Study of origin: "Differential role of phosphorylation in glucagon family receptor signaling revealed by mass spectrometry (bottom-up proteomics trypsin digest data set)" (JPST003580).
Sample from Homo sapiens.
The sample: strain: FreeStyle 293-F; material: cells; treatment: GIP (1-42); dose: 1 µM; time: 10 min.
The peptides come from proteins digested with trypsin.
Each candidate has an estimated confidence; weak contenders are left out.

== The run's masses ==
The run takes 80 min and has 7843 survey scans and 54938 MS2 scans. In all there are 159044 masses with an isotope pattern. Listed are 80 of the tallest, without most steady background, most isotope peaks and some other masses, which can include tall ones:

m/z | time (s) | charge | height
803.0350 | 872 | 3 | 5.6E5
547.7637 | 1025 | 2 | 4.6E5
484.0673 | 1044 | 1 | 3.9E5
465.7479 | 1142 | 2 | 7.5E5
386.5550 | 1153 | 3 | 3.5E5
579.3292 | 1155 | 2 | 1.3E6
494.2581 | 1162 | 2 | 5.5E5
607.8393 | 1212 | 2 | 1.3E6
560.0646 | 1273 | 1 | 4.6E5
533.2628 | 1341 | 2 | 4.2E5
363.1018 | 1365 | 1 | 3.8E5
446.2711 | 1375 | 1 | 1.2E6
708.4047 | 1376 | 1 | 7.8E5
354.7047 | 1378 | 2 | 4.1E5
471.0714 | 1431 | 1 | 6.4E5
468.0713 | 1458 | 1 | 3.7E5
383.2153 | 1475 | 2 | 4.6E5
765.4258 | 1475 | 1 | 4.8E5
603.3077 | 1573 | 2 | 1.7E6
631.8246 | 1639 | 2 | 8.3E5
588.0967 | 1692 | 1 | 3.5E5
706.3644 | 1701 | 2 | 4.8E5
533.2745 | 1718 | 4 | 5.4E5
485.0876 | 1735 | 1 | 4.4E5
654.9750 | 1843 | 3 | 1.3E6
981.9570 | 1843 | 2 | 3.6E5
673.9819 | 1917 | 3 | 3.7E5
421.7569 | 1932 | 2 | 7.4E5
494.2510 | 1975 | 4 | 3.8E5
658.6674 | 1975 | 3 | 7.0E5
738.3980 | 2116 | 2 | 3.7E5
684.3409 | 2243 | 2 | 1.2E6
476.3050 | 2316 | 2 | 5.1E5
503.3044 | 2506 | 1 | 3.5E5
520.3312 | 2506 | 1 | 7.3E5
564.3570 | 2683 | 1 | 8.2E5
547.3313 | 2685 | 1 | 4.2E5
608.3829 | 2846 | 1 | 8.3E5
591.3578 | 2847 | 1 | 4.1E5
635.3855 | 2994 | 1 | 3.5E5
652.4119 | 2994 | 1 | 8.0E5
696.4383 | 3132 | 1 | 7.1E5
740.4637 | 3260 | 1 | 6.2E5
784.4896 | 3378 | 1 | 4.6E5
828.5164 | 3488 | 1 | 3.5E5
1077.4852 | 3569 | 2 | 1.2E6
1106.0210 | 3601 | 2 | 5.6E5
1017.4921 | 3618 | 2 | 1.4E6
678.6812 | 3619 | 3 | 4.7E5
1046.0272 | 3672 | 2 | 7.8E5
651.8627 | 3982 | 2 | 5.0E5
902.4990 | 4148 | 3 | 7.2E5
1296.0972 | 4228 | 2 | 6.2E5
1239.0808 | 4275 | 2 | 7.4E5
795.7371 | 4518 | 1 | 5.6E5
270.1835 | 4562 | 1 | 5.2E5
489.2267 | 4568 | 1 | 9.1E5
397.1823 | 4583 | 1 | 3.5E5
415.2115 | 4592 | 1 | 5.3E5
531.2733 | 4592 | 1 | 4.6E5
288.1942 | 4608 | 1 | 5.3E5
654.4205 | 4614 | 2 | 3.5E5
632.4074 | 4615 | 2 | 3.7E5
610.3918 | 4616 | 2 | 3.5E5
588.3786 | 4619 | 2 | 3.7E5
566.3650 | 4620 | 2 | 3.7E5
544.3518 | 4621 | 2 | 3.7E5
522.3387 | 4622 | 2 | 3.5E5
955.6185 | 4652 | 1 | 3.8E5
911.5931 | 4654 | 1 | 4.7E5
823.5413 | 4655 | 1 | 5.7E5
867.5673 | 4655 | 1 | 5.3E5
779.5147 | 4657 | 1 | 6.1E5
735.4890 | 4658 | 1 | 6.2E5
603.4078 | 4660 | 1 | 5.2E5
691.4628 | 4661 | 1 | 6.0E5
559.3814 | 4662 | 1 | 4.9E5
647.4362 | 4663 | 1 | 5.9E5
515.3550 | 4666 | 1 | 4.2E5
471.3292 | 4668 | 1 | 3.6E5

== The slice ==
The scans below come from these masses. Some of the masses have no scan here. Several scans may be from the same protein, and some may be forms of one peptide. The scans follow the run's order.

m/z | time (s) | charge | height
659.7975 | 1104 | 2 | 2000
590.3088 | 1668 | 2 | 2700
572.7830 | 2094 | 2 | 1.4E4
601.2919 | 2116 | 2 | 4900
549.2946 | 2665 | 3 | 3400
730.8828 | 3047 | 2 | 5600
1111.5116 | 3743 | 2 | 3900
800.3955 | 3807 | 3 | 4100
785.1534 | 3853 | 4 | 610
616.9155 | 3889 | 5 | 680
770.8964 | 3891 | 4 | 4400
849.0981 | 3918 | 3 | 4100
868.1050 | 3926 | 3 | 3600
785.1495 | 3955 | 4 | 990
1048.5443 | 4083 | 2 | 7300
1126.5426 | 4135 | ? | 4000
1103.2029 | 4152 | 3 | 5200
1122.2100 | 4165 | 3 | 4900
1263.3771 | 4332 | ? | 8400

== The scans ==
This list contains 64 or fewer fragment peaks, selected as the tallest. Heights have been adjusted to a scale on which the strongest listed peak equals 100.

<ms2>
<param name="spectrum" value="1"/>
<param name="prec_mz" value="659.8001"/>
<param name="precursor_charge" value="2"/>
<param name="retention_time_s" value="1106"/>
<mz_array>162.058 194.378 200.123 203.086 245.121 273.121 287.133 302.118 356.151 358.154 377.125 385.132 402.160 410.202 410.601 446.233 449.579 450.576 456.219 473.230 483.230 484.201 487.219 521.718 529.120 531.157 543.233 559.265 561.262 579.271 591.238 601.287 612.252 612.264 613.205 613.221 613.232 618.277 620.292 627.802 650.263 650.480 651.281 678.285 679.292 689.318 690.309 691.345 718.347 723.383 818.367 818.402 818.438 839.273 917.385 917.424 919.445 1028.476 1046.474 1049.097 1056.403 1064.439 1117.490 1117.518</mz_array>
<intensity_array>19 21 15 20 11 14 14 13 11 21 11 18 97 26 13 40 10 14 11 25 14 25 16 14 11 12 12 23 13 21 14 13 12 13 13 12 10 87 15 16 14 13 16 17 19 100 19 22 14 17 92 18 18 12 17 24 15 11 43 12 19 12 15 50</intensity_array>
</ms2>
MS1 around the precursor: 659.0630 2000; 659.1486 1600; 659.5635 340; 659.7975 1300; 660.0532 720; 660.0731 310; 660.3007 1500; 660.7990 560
Marked peaks: 446.23 -> y4+; 561.26 -> y5+ +D; 618.28 -> y6+ +G; 689.32 -> y7+ +A; 818.37 -> y8+ +E; 917.42 -> y9+ +V; 1046.47 -> y10+ +E; 1117.52 -> y11+ +A; 559.27 -> y11++; 273.12 -> b3+ +(cam)-SGA; 402.16 -> b4+ +E; 287.13 -> y2-NH3+; 1028.48 -> y10-H2O+; 612.26 -> b6-H2O+; 245.12 -> a3+; 651.28 -> prec-NH3++
Rank 1: (cam)-SGAEVEAGDAAER
How sure: likely, 70%
Source protein: Isoform 2 of Ribonucleoprotein PTB-binding 1 (RAVER1, Q8IY67-2) (or a close relative), if the peptide is right

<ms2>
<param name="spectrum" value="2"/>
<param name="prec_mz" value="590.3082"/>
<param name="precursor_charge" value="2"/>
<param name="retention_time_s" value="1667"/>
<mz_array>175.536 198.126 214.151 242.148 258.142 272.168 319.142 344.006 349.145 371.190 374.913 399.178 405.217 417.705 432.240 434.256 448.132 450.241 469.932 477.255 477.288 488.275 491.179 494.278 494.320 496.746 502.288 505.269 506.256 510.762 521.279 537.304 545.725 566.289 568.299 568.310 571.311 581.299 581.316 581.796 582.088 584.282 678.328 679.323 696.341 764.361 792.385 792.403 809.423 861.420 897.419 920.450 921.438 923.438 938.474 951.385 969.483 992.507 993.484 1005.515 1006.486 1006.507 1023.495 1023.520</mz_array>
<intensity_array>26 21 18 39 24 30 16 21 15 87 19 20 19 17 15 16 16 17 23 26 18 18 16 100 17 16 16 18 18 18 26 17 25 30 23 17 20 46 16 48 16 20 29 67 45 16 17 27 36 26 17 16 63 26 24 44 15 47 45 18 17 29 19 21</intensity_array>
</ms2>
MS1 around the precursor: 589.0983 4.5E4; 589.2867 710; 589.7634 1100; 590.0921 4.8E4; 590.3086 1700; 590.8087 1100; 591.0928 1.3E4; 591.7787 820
Marked peaks: 494.28 -> y3+ +YRR; 696.34 -> y5+ +SD; 809.42 -> y6+ +L; 405.22 -> y6++; 938.47 -> y7+ +E; 242.15 -> b2+ +(cam)-LA; 371.19 -> b3+ +E; 571.31 -> b5+ +LS; 1005.52 -> b8+ +DYR; 477.26 -> y3-NH3+; 678.33 -> y5-H2O+; 679.32 -> y5-NH3+; 792.40 -> y6-NH3+; 920.45 -> y7-H2O+; 921.44 -> y7-NH3+; 496.75 -> y8-NH3++; 581.30 -> prec-H2O++; 581.80 -> prec-NH3++
Rank 1: (cam)-LAELSDYRR
How sure: likely, 70%
Source protein: RNA-binding protein 14 (RBM14, Q96PK6), if the peptide is right

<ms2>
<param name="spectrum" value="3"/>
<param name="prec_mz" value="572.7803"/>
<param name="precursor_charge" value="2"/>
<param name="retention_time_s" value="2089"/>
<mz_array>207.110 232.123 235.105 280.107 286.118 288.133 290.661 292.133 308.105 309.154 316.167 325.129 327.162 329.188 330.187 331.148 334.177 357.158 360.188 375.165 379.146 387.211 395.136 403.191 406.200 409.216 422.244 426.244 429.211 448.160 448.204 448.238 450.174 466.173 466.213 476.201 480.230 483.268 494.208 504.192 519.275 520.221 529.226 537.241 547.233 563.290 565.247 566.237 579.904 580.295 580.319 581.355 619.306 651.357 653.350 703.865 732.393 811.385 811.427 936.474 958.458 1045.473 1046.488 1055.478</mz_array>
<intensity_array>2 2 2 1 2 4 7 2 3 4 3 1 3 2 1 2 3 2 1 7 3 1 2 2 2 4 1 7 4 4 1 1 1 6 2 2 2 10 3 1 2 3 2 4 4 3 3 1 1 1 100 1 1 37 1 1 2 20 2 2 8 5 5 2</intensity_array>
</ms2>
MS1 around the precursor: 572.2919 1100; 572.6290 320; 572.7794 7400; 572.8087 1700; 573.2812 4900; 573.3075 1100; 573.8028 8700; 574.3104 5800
Marked peaks: 329.19 -> y3+ +PGR; 426.24 -> y4+ +P; 483.27 -> y5+ +G; 580.32 -> y6+ +P; 290.66 -> y6++; 651.36 -> y7+ +A; 811.39 -> y8+ +C(cam); 406.20 -> y8++; 958.46 -> y9+ +F; 1045.47 -> y10+ +S; 334.18 -> b3+ +VSF; 494.21 -> b4+ +C(cam); 565.25 -> b5+ +A; 409.22 -> y4-NH3+; 563.29 -> y6-NH3+; 316.17 -> b3-H2O+; 476.20 -> b4-H2O+; 547.23 -> b5-H2O+; 466.21 -> a4+; 308.11 -> int(FC(cam)); 309.15 -> int(GPPG); 379.15 -> int(FC(cam)A); 395.14 -> int(SFC(cam)); 466.17 -> int(SFC(cam)A)
Rank 1: VSFC(cam)APGPPGR
How sure: confident, 99%
Source protein: Isoform 2 of Ribonucleoprotein PTB-binding 1 (RAVER1, Q8IY67-2) (or a close relative)

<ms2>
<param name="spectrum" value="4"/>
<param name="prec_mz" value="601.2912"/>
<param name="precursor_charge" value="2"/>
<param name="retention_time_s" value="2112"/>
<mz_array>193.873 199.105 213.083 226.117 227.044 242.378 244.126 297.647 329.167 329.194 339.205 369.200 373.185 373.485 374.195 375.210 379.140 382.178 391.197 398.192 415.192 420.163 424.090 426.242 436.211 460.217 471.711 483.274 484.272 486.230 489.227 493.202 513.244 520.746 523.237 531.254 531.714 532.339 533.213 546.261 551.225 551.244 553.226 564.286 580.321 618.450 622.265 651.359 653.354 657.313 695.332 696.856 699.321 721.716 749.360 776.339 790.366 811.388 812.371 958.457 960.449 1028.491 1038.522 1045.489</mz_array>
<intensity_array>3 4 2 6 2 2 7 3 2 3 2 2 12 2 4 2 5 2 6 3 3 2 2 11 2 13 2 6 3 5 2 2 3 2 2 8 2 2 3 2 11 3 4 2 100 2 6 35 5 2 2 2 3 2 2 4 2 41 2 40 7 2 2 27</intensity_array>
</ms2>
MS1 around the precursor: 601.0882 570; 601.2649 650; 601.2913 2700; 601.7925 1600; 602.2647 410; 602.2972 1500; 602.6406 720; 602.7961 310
Against scan 3, the neutral mass is about 57.02 Da heavier. Shared peaks include that scan's y3+, y4+, y5+, y6+, y7+, y8+, y9+ and y10+. Moved by the same mass: scan 3's b3+ to 391.20, b4+ to 551.23, b5+ to 622.27.
Marked peaks: 329.19 -> y3+ +PGR; 426.24 -> y4+ +P; 483.27 -> y5+ +G; 580.32 -> y6+ +P; 651.36 -> y7+ +A; 811.39 -> y8+ +C(cam); 958.46 -> y9+ +F; 1045.49 -> y10+ +S; 244.13 -> b2+ +(cam)-VS; 391.20 -> b3+ +F; 551.23 -> b4+ +C(cam); 622.27 -> b5+ +A; 776.34 -> b7+ +PG; 226.12 -> b2-H2O+; 373.19 -> b3-H2O+; 533.21 -> b4-H2O+; 523.24 -> a4+; 379.14 -> int(FC(cam)A)
Rank 1: (cam)-VSFC(cam)APGPPGR
How sure: likely, 80%
Source protein: Isoform 2 of Ribonucleoprotein PTB-binding 1 (RAVER1, Q8IY67-2) (or a close relative), if the peptide is right

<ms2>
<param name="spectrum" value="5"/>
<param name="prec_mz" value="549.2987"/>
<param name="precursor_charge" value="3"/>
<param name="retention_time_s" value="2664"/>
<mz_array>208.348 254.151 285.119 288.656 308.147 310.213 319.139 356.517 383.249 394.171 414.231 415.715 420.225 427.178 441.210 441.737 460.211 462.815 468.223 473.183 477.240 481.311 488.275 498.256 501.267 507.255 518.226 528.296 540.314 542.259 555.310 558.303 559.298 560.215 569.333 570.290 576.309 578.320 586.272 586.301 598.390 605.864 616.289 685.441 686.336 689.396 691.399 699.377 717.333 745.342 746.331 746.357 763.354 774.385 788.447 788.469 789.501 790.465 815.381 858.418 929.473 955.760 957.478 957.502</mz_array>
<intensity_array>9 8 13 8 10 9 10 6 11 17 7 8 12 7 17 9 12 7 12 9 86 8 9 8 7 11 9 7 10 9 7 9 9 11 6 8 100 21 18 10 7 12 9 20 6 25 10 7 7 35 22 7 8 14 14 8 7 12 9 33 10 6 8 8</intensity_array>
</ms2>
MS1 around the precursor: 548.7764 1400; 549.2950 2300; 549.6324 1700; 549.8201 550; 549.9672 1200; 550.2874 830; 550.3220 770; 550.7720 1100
Marked peaks: 420.23 -> y4+; 477.24 -> y5+ +G; 576.31 -> y6+ +V; 288.66 -> y6++; 689.40 -> y7+ +L; 788.47 -> y8+ +V; 501.27 -> b4+; 616.29 -> b5+ +D; 745.34 -> b6+ +E; 858.42 -> b7+ +I; 957.48 -> b8+ +V; 460.21 -> y5-NH3+; 558.30 -> y6-H2O+; 473.18 -> int(DIDE)
Rank 1: (cam)-KSDIDEIVLVGGSTR
How sure: unlikely, 30%
Lower-ranked matches: KSD(cam)IDEIVLVGGSTR (unlikely, 20%); K(cam)SDIDEIVLVGGSTR (unlikely, 15%)
Source protein: Endoplasmic reticulum chaperone BiP (HSPA5, P11021), if the peptide is right

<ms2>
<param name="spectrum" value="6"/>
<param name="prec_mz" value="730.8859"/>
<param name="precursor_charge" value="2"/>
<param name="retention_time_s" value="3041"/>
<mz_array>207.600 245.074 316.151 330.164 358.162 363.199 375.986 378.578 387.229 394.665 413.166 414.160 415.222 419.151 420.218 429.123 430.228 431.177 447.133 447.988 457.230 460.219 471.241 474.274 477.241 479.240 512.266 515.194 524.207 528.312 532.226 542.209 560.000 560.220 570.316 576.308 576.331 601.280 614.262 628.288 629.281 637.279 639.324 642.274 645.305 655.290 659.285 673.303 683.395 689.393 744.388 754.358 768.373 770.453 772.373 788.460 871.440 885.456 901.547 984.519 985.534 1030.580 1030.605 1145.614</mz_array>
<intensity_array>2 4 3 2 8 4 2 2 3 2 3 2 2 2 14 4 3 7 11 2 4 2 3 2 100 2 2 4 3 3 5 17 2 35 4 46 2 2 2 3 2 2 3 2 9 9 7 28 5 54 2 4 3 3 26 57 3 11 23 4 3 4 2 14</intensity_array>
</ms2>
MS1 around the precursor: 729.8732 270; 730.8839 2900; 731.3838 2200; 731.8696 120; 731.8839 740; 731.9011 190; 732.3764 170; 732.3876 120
Marked peaks: 363.20 -> y3+ +STR; 420.22 -> y4+ +G; 477.24 -> y5+ +G; 576.31 -> y6+ +V; 689.39 -> y7+ +L; 788.46 -> y8+ +V; 901.55 -> y9+ +I; 1030.58 -> y10+ +E; 1145.61 -> y11+ +D; 316.15 -> b3+ +SDI; 431.18 -> b4+ +D; 560.22 -> b5+ +E; 673.30 -> b6+ +I; 772.37 -> b7+ +V; 885.46 -> b8+ +L; 984.52 -> b9+ +V; 460.22 -> y5-NH3+; 770.45 -> y8-H2O+; 413.17 -> b4-H2O+; 542.21 -> b5-H2O+; 655.29 -> b6-H2O+; 754.36 -> b7-H2O+; 532.23 -> a5+; 645.31 -> a6+; 358.16 -> int(IDE); 457.23 -> int(DEIV); 471.24 -> int(IDEI)
Rank 1: SDIDEIVLVGGSTR
How sure: confident, 99%
Source protein: Endoplasmic reticulum chaperone BiP (HSPA5, P11021)

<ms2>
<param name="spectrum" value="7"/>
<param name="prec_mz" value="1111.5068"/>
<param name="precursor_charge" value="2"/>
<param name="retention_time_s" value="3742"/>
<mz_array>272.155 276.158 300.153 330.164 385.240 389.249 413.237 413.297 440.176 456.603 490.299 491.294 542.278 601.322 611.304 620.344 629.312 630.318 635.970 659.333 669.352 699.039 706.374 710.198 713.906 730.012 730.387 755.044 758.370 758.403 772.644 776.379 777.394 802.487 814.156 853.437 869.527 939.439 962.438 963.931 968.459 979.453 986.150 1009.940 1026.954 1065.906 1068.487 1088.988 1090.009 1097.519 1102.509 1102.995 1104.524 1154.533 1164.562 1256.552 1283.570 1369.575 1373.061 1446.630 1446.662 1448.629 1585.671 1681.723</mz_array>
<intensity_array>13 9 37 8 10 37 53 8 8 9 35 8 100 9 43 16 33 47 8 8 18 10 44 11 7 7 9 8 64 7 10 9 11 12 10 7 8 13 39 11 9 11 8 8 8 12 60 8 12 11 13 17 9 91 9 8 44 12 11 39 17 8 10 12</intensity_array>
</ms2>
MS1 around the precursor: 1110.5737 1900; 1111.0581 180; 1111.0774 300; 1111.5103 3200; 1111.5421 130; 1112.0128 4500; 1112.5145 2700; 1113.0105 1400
Marked peaks: 389.25 -> y3+ +LTR; 490.30 -> y4+ +T; 706.37 -> y6+ +SE; 853.44 -> y7+ +F; 968.46 -> y8+ +D; 1097.52 -> y9+ +E; 1154.53 -> y10+ +G; 1283.57 -> y11+ +E; 1446.63 -> y12+ +Y; 300.15 -> b2+ +(cam)-IE; 413.24 -> b3+ +I; 542.28 -> b4+ +E; 629.31 -> b5+ +S; 776.38 -> b6+ +F; 939.44 -> b7+ +Y; 1068.49 -> b8+ +E; 1369.58 -> b11+ +GED; 601.32 -> y5-H2O+; 611.30 -> b5-H2O+; 758.37 -> b6-H2O+; 1585.67 -> b13-H2O+; 385.24 -> a3+; 1102.51 -> prec-H2O++; 1103.00 -> prec-NH3++; 330.16 -> int(IES); 440.18 -> int(FYE)
Rank 1: (cam)-IEIESFYEGEDFSETLTR
How sure: likely, 75%
Source protein: Endoplasmic reticulum chaperone BiP (HSPA5, P11021), if the peptide is right

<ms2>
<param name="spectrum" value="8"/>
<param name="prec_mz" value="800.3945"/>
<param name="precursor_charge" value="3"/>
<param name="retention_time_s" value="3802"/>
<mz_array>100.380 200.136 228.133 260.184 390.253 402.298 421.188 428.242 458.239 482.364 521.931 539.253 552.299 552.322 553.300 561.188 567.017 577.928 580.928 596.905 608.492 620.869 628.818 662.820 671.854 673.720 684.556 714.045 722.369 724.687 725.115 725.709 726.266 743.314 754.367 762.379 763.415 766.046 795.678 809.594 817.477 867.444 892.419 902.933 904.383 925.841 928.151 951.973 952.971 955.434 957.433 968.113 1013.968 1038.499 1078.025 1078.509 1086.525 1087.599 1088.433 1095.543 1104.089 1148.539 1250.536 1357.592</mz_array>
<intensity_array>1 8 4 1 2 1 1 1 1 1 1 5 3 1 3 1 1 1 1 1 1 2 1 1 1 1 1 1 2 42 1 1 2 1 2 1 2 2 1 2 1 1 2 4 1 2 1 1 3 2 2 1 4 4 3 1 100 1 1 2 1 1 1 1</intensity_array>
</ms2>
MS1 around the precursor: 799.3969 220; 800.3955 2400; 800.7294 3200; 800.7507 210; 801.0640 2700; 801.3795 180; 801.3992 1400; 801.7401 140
Marked peaks: 552.30 -> y4+; 754.37 -> y6+ +SD; 867.44 -> y7+ +L; 1095.54 -> y9+ +DL; 951.97 -> y16++; 1086.53 -> y19++ +PGD; 724.69 -> y19+++; 762.38 -> y20+++ +L; 228.13 -> b2+ +(cam)-GL; 1078.51 -> y9-NH3+; 1078.03 -> y19-NH3++; 200.14 -> a2+
Rank 1: (cam)-GLPGDVTNQEVHDLLSDYELK
How sure: unlikely, 35%
Source protein: Isoform 2 of Ribonucleoprotein PTB-binding 1 (RAVER1, Q8IY67-2) (or a close relative), if the peptide is right

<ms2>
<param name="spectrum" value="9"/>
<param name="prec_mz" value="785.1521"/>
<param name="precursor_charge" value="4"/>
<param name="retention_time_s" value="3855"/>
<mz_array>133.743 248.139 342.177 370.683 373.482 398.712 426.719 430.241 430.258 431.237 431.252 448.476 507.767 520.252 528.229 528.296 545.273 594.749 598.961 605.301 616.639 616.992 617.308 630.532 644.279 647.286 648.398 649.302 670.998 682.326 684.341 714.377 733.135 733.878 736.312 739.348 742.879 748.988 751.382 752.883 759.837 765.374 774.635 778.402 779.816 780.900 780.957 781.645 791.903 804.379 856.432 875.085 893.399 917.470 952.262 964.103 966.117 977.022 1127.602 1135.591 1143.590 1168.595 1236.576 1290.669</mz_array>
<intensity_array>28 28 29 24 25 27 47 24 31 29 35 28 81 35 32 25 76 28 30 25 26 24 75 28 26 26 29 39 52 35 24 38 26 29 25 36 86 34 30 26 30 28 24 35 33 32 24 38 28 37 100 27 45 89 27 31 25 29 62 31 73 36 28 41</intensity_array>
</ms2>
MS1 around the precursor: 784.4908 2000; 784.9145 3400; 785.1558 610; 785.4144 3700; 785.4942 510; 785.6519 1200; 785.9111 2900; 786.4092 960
Marked peaks: 430.24 -> y4+; 545.27 -> y5+ +D; 739.35 -> y6+ +H(cam); 426.72 -> y7++ +L; 791.90 -> y14++; 616.64 -> y16+++ +HQ; 671.00 -> y17+++ +Y; 804.38 -> b6+; 917.47 -> b7+ +I; 507.77 -> b8++ +P; 1127.60 -> b9+ +I; 1290.67 -> b10+ +Y; 714.38 -> b11++ +H; 778.40 -> b12++ +Q; 977.02 -> b16++; 1143.59 -> b19++ +FAD; 780.90 -> prec-NH3++++
Rank 1: EREEFLIPIYHQVAVQFADLH(cam)DTPGR
How sure: unlikely, 35%
Source protein: Acetyl-CoA carboxylase 1 (ACACA, Q13085), if the peptide is right

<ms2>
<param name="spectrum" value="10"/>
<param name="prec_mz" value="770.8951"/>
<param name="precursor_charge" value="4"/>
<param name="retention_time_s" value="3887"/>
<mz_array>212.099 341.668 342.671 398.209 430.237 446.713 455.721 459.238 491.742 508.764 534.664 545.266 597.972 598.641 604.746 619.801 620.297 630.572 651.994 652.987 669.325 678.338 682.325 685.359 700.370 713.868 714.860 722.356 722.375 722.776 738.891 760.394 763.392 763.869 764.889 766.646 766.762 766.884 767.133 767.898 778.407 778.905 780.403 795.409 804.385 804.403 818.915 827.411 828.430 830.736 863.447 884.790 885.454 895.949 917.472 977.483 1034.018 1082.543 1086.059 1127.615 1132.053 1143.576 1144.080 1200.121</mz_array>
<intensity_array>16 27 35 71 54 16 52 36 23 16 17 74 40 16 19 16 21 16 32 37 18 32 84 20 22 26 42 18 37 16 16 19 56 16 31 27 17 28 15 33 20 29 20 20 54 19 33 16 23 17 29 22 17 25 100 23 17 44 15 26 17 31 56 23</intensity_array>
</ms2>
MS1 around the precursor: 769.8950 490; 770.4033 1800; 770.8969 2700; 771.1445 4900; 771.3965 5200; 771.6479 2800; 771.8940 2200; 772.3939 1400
Marked peaks: 430.24 -> y4+; 545.27 -> y5+ +D; 682.33 -> y6+ +H; 341.67 -> y6++; 795.41 -> y7+ +L; 398.21 -> y7++; 455.72 -> y8++ +D; 678.34 -> y12++; 713.87 -> y13++ +A; 763.39 -> y14++ +V; 827.41 -> y15++ +Q; 895.95 -> y16++ +H; 977.48 -> y17++ +Y; 651.99 -> y17+++; 1034.02 -> y18++ +I; 1082.54 -> y19++ +P; 804.39 -> b6+; 917.47 -> b7+ +I; 459.24 -> b7++; 1127.62 -> b9+ +PI; 778.41 -> b12++ +YHQ; 863.45 -> b14++ +VA; 1086.06 -> b18++; 1143.58 -> b19++ +D; 1200.12 -> b20++ +L; 446.71 -> y8-H2O++; 619.80 -> y11-H2O++; 620.30 -> y11-NH3++; 669.33 -> y12-H2O++; 818.92 -> b13-H2O++; 766.65 -> prec-NH3++++; 778.91 -> b12++ 13C; 1144.08 -> b19++ 13C
Rank 1: EREEFLIPIYHQVAVQFADLHDTPGR
How sure: confident, 99%
Source protein: Acetyl-CoA carboxylase 1 (ACACA, Q13085)

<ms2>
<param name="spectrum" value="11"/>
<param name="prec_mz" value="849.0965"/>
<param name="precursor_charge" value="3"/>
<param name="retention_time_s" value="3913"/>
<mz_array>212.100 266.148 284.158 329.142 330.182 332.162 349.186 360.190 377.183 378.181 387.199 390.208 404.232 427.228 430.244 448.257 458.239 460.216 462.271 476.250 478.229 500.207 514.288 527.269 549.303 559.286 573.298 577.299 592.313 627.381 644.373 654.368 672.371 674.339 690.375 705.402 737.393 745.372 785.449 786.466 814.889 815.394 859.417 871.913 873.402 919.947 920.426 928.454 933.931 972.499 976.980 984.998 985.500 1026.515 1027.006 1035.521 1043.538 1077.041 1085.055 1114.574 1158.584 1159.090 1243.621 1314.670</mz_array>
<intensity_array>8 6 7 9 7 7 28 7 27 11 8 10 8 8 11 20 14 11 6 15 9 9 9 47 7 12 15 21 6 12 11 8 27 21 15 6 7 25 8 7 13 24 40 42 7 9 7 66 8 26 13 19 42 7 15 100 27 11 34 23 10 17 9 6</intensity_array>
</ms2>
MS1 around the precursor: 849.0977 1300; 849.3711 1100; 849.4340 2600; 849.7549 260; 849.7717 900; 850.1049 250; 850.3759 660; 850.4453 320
Marked peaks: 390.21 -> y3+ +QSR; 527.27 -> y4+ +H; 674.34 -> y5+ +F; 745.37 -> y6+ +A; 859.42 -> y7+ +N; 972.50 -> y8+ +I; 1043.54 -> y9+ +A; 1114.57 -> y10+ +A; 1243.62 -> y11+ +E; 1314.67 -> y12+ +A; 814.89 -> y15++ +GEQ; 871.91 -> y16++ +N; 928.45 -> y17++ +L; 985.00 -> y18++ +L; 1035.52 -> y19++ +T; 1085.06 -> y20++ +V; 1158.58 -> y21++ +F; 377.18 -> b4+; 476.25 -> b5+ +V; 577.30 -> b6+ +T; 690.38 -> b7+ +L; 1026.52 -> y9-NH3+; 919.95 -> y17-NH3++; 1027.01 -> y19-NH3++; 212.10 -> b3-H2O+; 458.24 -> b5-H2O+; 559.29 -> b6-H2O+; 672.37 -> b7-H2O+; 785.45 -> b8-H2O+; 349.19 -> a4+; 448.26 -> a5+; 549.30 -> a6+; 329.14 -> int(EQA); 815.39 -> y15++ 13C; 985.50 -> y18++ 13C; 1159.09 -> y21++ 13C
Rank 1: GTAFVTLLNGEQAEAAINAFHQSR
How sure: confident, 99%
Source protein: Isoform 2 of Ribonucleoprotein PTB-binding 1 (RAVER1, Q8IY67-2) (or a close relative)

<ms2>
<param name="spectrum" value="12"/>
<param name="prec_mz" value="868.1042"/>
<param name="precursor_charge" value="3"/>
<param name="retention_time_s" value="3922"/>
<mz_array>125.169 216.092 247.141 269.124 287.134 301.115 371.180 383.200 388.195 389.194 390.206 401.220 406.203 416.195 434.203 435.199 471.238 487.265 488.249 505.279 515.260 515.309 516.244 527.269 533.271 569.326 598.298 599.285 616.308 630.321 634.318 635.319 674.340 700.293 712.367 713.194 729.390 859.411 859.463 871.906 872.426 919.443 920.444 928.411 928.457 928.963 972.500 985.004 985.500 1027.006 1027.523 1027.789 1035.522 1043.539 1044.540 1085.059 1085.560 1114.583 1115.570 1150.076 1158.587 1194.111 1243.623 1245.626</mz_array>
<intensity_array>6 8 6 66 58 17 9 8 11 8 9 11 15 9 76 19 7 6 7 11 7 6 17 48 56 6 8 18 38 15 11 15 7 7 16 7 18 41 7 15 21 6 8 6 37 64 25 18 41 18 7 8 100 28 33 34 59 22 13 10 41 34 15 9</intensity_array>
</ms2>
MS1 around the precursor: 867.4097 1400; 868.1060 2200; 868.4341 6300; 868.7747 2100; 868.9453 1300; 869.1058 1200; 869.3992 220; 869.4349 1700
Against scan 11, the neutral mass is about 57.02 Da heavier. Shared peaks include that scan's y10+, y11+, y16++, y17++, y18++, y19++, y20++ and y21++. Moved by the same mass: scan 11's b4+ to 434.20, b5+ to 533.27, b6+ to 634.32.
Marked peaks: 390.21 -> y3+ +QSR; 527.27 -> y4+ +H; 674.34 -> y5+ +F; 859.41 -> y7+ +NA; 972.50 -> y8+ +I; 1043.54 -> y9+ +A; 1114.58 -> y10+ +A; 1243.62 -> y11+ +E; 871.91 -> y16++; 928.46 -> y17++ +L; 985.00 -> y18++ +L; 1035.52 -> y19++ +T; 1085.06 -> y20++ +V; 1158.59 -> y21++ +F; 1194.11 -> y22++ +A; 287.13 -> b3+ +(cam)-GTA; 434.20 -> b4+ +F; 533.27 -> b5+ +V; 634.32 -> b6+ +T; 919.44 -> y17-H2O++; 1027.01 -> y19-NH3++; 1150.08 -> y21-NH3++; 269.12 -> b3-H2O+; 416.20 -> b4-H2O+; 515.26 -> b5-H2O+; 616.31 -> b6-H2O+; 729.39 -> b7-H2O+; 505.28 -> a5+; 301.12 -> int(NGE); 928.96 -> y17++ 13C; 985.50 -> y18++ 13C; 1044.54 -> y9+ 13C; 1085.56 -> y20++ 13C
Rank 1: (cam)-GTAFVTLLNGEQAEAAINAFHQSR
How sure: likely, 65%
Source protein: Isoform 2 of Ribonucleoprotein PTB-binding 1 (RAVER1, Q8IY67-2) (or a close relative), if the peptide is right

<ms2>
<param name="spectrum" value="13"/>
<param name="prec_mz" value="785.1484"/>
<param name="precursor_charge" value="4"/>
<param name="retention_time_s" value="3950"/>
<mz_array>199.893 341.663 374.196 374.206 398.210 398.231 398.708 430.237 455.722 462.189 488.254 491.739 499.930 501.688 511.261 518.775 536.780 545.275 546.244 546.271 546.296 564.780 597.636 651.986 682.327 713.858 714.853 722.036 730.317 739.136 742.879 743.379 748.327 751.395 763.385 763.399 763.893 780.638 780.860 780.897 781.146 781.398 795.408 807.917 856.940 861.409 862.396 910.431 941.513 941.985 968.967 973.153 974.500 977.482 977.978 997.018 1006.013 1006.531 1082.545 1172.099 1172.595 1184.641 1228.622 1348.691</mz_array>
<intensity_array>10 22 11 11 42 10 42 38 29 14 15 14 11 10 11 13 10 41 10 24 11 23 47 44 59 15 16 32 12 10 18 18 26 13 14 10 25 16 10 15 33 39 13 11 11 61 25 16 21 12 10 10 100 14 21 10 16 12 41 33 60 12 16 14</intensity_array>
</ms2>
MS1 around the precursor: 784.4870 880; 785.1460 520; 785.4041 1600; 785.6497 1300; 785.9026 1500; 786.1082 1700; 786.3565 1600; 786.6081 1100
Marked peaks: 430.24 -> y4+; 545.28 -> y5+ +D; 682.33 -> y6+ +H; 341.66 -> y6++; 795.41 -> y7+ +L; 398.21 -> y7++; 910.43 -> y8+ +D; 455.72 -> y8++; 564.78 -> y10++ +FA; 713.86 -> y13++ +AVQ; 763.39 -> y14++ +V; 597.64 -> y16+++ +HQ; 977.48 -> y17++ +Y; 651.99 -> y17+++; 1082.55 -> y19++ +PI; 722.04 -> y19+++; 748.33 -> b5+; 861.41 -> b6+ +L; 974.50 -> b7+ +I; 1184.64 -> b9+ +PI; 742.88 -> b11++ +YH; 941.51 -> b15++; 743.38 -> b18+++ +QFA; 1172.10 -> b19++ +D; 1228.62 -> b20++ +L; 968.97 -> y17-NH3++; 730.32 -> b5-H2O+; 997.02 -> b16-NH3++; 780.64 -> prec-H2O++++; 780.90 -> prec-NH3++++; 374.21 -> int(PIY); 398.71 -> y7++ 13C; 763.89 -> y14++ 13C; 781.15 -> prec-NH3++++ 13C; 781.40 -> prec-NH3++++ 13C2; 977.98 -> y17++ 13C; 1172.60 -> b19++ 13C
Rank 1: (cam)-EREEFLIPIYHQVAVQFADLHDTPGR
How sure: unlikely, 25%
Lower-ranked matches: E(cam)REEFLIPIYHQVAVQFADLHDTPGR (unlikely, 10%); ERE(cam)EFLIPIYHQVAVQFADLHDTPGR (unlikely, 10%); EREE(cam)FLIPIYHQVAVQFADLHDTPGR (unlikely, 10%)
Source protein: Acetyl-CoA carboxylase 1 (ACACA, Q13085), if the peptide is right

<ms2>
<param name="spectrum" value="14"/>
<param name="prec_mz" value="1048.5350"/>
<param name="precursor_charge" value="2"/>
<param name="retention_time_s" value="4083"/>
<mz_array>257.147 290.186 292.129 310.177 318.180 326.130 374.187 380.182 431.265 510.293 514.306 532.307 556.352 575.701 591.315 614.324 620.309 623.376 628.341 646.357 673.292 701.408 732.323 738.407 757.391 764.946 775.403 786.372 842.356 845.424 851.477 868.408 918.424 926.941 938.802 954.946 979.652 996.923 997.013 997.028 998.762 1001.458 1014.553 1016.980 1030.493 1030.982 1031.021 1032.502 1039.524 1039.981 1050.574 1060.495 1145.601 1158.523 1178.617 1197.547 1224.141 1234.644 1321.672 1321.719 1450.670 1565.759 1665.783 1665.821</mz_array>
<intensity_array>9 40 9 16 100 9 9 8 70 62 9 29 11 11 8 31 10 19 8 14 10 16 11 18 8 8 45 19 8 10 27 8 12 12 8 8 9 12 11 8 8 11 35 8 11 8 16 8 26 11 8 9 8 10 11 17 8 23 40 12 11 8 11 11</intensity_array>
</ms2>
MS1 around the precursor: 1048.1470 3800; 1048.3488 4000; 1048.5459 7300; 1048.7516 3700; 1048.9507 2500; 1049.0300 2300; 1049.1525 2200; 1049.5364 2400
Marked peaks: 310.18 -> y2+ +YK; 510.29 -> y4+ +SL; 623.38 -> y5+ +I; 738.41 -> y6+ +D; 851.48 -> y7+ +L; 1014.55 -> y8+ +Y; 1234.64 -> y10+ +GY; 1321.67 -> y11+ +S; 1665.78 -> y14+ +TNE; 318.18 -> b2+ +(cam)-LF; 431.27 -> b3+ +L; 532.31 -> b4+ +T; 646.36 -> b5+ +N; 775.40 -> b6+ +E; 514.31 -> b4-H2O+; 628.34 -> b5-H2O+; 757.39 -> b6-H2O+; 290.19 -> a2+; 1039.52 -> prec-H2O++
Rank 1: (cam)-LFLTNESGYYLDISLYK
How sure: unlikely, 35%
Lower-ranked matches: (cam)-LFITNESGYYLDISLYK (unlikely, 35%)
Source protein: Acetyl-CoA carboxylase 1 (ACACA, Q13085) (or a close relative), if the peptide is right

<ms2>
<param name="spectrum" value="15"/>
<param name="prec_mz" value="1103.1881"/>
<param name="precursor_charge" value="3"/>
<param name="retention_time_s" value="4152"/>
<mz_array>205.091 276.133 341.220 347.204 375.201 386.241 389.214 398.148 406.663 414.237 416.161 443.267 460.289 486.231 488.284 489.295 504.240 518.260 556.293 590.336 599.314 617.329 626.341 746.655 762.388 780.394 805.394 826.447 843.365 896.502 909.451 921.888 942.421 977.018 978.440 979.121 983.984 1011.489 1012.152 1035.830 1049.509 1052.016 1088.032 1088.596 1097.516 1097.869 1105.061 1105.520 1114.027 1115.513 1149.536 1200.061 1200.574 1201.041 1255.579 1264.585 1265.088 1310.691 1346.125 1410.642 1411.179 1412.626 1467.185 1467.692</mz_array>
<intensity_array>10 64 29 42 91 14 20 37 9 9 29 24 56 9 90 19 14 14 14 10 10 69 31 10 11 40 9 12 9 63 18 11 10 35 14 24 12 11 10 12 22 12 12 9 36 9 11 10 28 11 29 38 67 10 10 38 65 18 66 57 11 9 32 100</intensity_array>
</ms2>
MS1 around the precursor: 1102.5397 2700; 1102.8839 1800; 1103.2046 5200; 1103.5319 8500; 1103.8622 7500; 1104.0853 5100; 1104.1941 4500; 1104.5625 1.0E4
Marked peaks: 626.34 -> y6+; 826.45 -> y8+ +SL; 556.29 -> y11++ +DGL; 1310.69 -> y13+ +QA; 983.98 -> y19++; 1049.51 -> y20++ +M; 1114.03 -> y21++ +E; 1149.54 -> y22++ +A; 1200.06 -> y23++ +T; 1264.59 -> y24++ +E; 1346.13 -> y25++ +Y; 1410.64 -> y26++ +E; 1467.19 -> y27++ +L; 276.13 -> b3+ +GFA; 375.20 -> b4+ +V; 488.28 -> b5+ +L; 617.33 -> b6+ +E; 780.39 -> b7+ +Y; 909.45 -> b8+ +E; 1412.63 -> b13+; 1105.52 -> y21-NH3++; 1255.58 -> y24-H2O++; 599.31 -> b6-H2O+; 762.39 -> b7-H2O+; 460.29 -> a5+; 1097.52 -> prec-NH3+++; 1265.09 -> y24++ 13C; 1467.69 -> y27++ 13C
Rank 1: GFAVLEYETAEMAEEAQQQADGLSLGGSHLR
How sure: confident, 99%
Source protein: Isoform 2 of Ribonucleoprotein PTB-binding 1 (RAVER1, Q8IY67-2) (or a close relative)

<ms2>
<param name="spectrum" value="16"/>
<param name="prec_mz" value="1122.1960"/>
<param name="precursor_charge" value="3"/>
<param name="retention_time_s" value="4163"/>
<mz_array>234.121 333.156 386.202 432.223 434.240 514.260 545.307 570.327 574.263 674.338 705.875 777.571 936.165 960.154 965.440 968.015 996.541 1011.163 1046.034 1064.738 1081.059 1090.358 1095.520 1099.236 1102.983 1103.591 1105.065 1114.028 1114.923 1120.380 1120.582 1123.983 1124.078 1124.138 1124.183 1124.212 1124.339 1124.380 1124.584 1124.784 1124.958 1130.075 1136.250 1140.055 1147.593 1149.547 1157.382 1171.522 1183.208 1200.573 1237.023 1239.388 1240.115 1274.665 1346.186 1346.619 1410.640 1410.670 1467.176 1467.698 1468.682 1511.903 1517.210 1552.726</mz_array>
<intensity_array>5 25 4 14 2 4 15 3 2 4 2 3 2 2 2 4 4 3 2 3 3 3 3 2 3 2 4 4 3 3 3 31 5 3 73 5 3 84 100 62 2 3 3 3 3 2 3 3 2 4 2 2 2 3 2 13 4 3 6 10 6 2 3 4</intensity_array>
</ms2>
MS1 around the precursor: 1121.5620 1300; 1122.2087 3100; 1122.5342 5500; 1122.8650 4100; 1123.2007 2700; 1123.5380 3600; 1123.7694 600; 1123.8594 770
Marked peaks: 996.54 -> y10+; 1114.03 -> y21++; 1149.55 -> y22++ +A; 1410.64 -> y26++; 1467.18 -> y27++ +L; 333.16 -> b3+ +(cam)-GFA; 432.22 -> b4+ +V; 545.31 -> b5+ +L; 674.34 -> b6+ +E; 234.12 -> a2+
Rank 1: (cam)-GFAVLEYETAEMAEEAQQQADGLSLGGSHLR
How sure: unlikely, 35%
Source protein: Isoform 2 of Ribonucleoprotein PTB-binding 1 (RAVER1, Q8IY67-2) (or a close relative), if the peptide is right

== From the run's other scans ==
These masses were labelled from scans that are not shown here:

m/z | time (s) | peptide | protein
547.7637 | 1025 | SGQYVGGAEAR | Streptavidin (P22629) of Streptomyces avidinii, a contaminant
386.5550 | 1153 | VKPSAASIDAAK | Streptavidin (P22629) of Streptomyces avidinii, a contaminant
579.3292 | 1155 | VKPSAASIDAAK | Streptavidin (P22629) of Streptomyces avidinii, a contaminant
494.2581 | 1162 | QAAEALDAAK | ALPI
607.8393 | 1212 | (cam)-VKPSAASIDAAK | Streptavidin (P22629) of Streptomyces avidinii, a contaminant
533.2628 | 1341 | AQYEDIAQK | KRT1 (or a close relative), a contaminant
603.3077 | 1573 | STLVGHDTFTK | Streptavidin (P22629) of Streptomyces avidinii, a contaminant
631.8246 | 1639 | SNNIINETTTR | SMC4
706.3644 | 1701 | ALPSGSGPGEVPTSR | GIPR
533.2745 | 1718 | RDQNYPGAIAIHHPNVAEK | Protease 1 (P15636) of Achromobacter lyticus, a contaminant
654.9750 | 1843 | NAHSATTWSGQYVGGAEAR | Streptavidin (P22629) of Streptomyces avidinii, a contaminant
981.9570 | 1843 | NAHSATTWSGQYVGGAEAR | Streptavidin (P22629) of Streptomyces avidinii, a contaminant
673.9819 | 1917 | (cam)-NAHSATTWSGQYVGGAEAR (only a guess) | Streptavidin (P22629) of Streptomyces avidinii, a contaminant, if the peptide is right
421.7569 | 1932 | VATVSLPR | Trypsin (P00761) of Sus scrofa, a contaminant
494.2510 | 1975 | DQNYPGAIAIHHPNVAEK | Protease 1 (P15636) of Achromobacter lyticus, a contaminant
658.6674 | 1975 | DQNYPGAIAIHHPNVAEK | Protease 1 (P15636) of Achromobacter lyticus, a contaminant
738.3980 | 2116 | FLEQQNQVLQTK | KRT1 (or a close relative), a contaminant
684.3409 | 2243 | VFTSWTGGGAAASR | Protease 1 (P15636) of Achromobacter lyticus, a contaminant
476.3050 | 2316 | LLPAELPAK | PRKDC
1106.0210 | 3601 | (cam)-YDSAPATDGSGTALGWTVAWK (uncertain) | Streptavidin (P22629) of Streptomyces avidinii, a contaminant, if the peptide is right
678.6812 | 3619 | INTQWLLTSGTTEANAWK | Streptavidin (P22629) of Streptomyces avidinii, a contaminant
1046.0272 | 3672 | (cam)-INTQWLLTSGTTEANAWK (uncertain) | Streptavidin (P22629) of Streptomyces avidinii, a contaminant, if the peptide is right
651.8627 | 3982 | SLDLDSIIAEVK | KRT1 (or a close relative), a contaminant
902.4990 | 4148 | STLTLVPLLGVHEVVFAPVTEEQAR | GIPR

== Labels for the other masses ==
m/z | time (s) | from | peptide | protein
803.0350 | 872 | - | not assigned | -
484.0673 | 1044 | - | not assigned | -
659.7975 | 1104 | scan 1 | (cam)-SGAEVEAGDAAER (uncertain) | RAVER1 (or a close relative), if the peptide is right
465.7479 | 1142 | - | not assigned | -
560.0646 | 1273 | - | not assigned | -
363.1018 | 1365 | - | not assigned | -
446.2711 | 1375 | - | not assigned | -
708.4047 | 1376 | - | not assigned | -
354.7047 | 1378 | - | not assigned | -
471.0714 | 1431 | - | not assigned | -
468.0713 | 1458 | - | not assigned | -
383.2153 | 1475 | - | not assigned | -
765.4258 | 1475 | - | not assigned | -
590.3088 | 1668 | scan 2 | (cam)-LAELSDYRR (uncertain) | RBM14, if the peptide is right
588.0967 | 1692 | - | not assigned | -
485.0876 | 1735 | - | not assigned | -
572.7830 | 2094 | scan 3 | VSFC(cam)APGPPGR | RAVER1 (or a close relative)
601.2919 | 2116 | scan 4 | (cam)-VSFC(cam)APGPPGR (uncertain) | RAVER1 (or a close relative), if the peptide is right
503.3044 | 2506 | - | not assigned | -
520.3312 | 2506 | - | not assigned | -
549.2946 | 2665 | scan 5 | (cam)-KSDIDEIVLVGGSTR (only a guess) | HSPA5, if the peptide is right
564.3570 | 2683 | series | likely a PEG-type polymer or detergent, one of a series 44.026 Da apart in neutral mass | -
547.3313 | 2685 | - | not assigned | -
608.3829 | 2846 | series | likely a PEG-type polymer or detergent, one of a series 44.026 Da apart in neutral mass | -
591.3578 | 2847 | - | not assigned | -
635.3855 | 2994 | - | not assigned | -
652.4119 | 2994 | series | likely a PEG-type polymer or detergent, one of a series 44.026 Da apart in neutral mass | -
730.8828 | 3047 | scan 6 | SDIDEIVLVGGSTR | HSPA5
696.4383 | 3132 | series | likely a PEG-type polymer or detergent, one of a series 44.026 Da apart in neutral mass | -
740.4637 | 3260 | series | likely a PEG-type polymer or detergent, one of a series 44.026 Da apart in neutral mass | -
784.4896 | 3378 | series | likely a PEG-type polymer or detergent, one of a series 44.026 Da apart in neutral mass | -
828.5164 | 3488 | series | likely a PEG-type polymer or detergent, one of a series 44.026 Da apart in neutral mass | -
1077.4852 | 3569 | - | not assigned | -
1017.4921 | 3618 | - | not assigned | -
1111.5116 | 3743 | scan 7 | (cam)-IEIESFYEGEDFSETLTR (uncertain) | HSPA5, if the peptide is right
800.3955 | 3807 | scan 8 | (cam)-GLPGDVTNQEVHDLLSDYELK (only a guess) | RAVER1 (or a close relative), if the peptide is right
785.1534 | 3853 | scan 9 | EREEFLIPIYHQVAVQFADLH(cam)DTPGR (only a guess) | ACACA, if the peptide is right
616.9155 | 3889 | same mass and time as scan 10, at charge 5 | EREEFLIPIYHQVAVQFADLHDTPGR | ACACA
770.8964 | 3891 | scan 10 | EREEFLIPIYHQVAVQFADLHDTPGR | ACACA
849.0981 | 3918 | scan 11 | GTAFVTLLNGEQAEAAINAFHQSR | RAVER1 (or a close relative)
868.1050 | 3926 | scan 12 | (cam)-GTAFVTLLNGEQAEAAINAFHQSR (uncertain) | RAVER1 (or a close relative), if the peptide is right
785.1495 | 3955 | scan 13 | (cam)-EREEFLIPIYHQVAVQFADLHDTPGR (only a guess) | ACACA, if the peptide is right
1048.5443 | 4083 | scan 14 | (cam)-LFLTNESGYYLDISLYK (only a guess) | ACACA (or a close relative), if the peptide is right
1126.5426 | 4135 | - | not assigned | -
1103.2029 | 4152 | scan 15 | GFAVLEYETAEMAEEAQQQADGLSLGGSHLR | RAVER1 (or a close relative)
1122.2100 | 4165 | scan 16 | (cam)-GFAVLEYETAEMAEEAQQQADGLSLGGSHLR (only a guess) | RAVER1 (or a close relative), if the peptide is right
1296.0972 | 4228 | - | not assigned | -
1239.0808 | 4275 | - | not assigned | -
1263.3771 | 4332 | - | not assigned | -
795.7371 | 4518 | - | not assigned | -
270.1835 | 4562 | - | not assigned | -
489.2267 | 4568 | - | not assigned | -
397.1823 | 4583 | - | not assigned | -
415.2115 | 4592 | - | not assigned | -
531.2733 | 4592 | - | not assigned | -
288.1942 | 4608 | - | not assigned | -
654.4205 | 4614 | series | likely a PEG-type polymer or detergent, one of a series 44.026 Da apart in neutral mass | -
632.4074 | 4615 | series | likely a PEG-type polymer or detergent, one of a series 44.026 Da apart in neutral mass | -
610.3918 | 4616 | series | likely a PEG-type polymer or detergent, one of a series 44.026 Da apart in neutral mass | -
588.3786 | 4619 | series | likely a PEG-type polymer or detergent, one of a series 44.026 Da apart in neutral mass | -
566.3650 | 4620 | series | likely a PEG-type polymer or detergent, one of a series 44.026 Da apart in neutral mass | -
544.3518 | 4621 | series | likely a PEG-type polymer or detergent, one of a series 44.026 Da apart in neutral mass | -
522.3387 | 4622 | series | likely a PEG-type polymer or detergent, one of a series 44.026 Da apart in neutral mass | -
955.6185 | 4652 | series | likely a PEG-type polymer or detergent, one of a series 44.026 Da apart in neutral mass | -
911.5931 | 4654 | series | likely a PEG-type polymer or detergent, one of a series 44.026 Da apart in neutral mass | -
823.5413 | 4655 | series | likely a PEG-type polymer or detergent, one of a series 44.026 Da apart in neutral mass | -
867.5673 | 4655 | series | likely a PEG-type polymer or detergent, one of a series 44.026 Da apart in neutral mass | -
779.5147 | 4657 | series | likely a PEG-type polymer or detergent, one of a series 44.026 Da apart in neutral mass | -
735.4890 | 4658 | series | likely a PEG-type polymer or detergent, one of a series 44.026 Da apart in neutral mass | -
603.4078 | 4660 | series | likely a PEG-type polymer or detergent, one of a series 44.026 Da apart in neutral mass | -
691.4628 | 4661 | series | likely a PEG-type polymer or detergent, one of a series 44.026 Da apart in neutral mass | -
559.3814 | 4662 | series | likely a PEG-type polymer or detergent, one of a series 44.026 Da apart in neutral mass | -
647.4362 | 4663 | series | likely a PEG-type polymer or detergent, one of a series 44.026 Da apart in neutral mass | -
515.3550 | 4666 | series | likely a PEG-type polymer or detergent, one of a series 44.026 Da apart in neutral mass | -
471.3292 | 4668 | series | likely a PEG-type polymer or detergent, one of a series 44.026 Da apart in neutral mass | -

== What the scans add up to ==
- Scans 3, 11 and 15: 3 peptides of Isoform 2 of Ribonucleoprotein PTB-binding 1 (RAVER1, Q8IY67-2). These scans cover residues 94-117 and 263-304 of its 739 residues. Each could also come from a close relative. Scans 1, 4, 8, 12 and 16 may belong here too.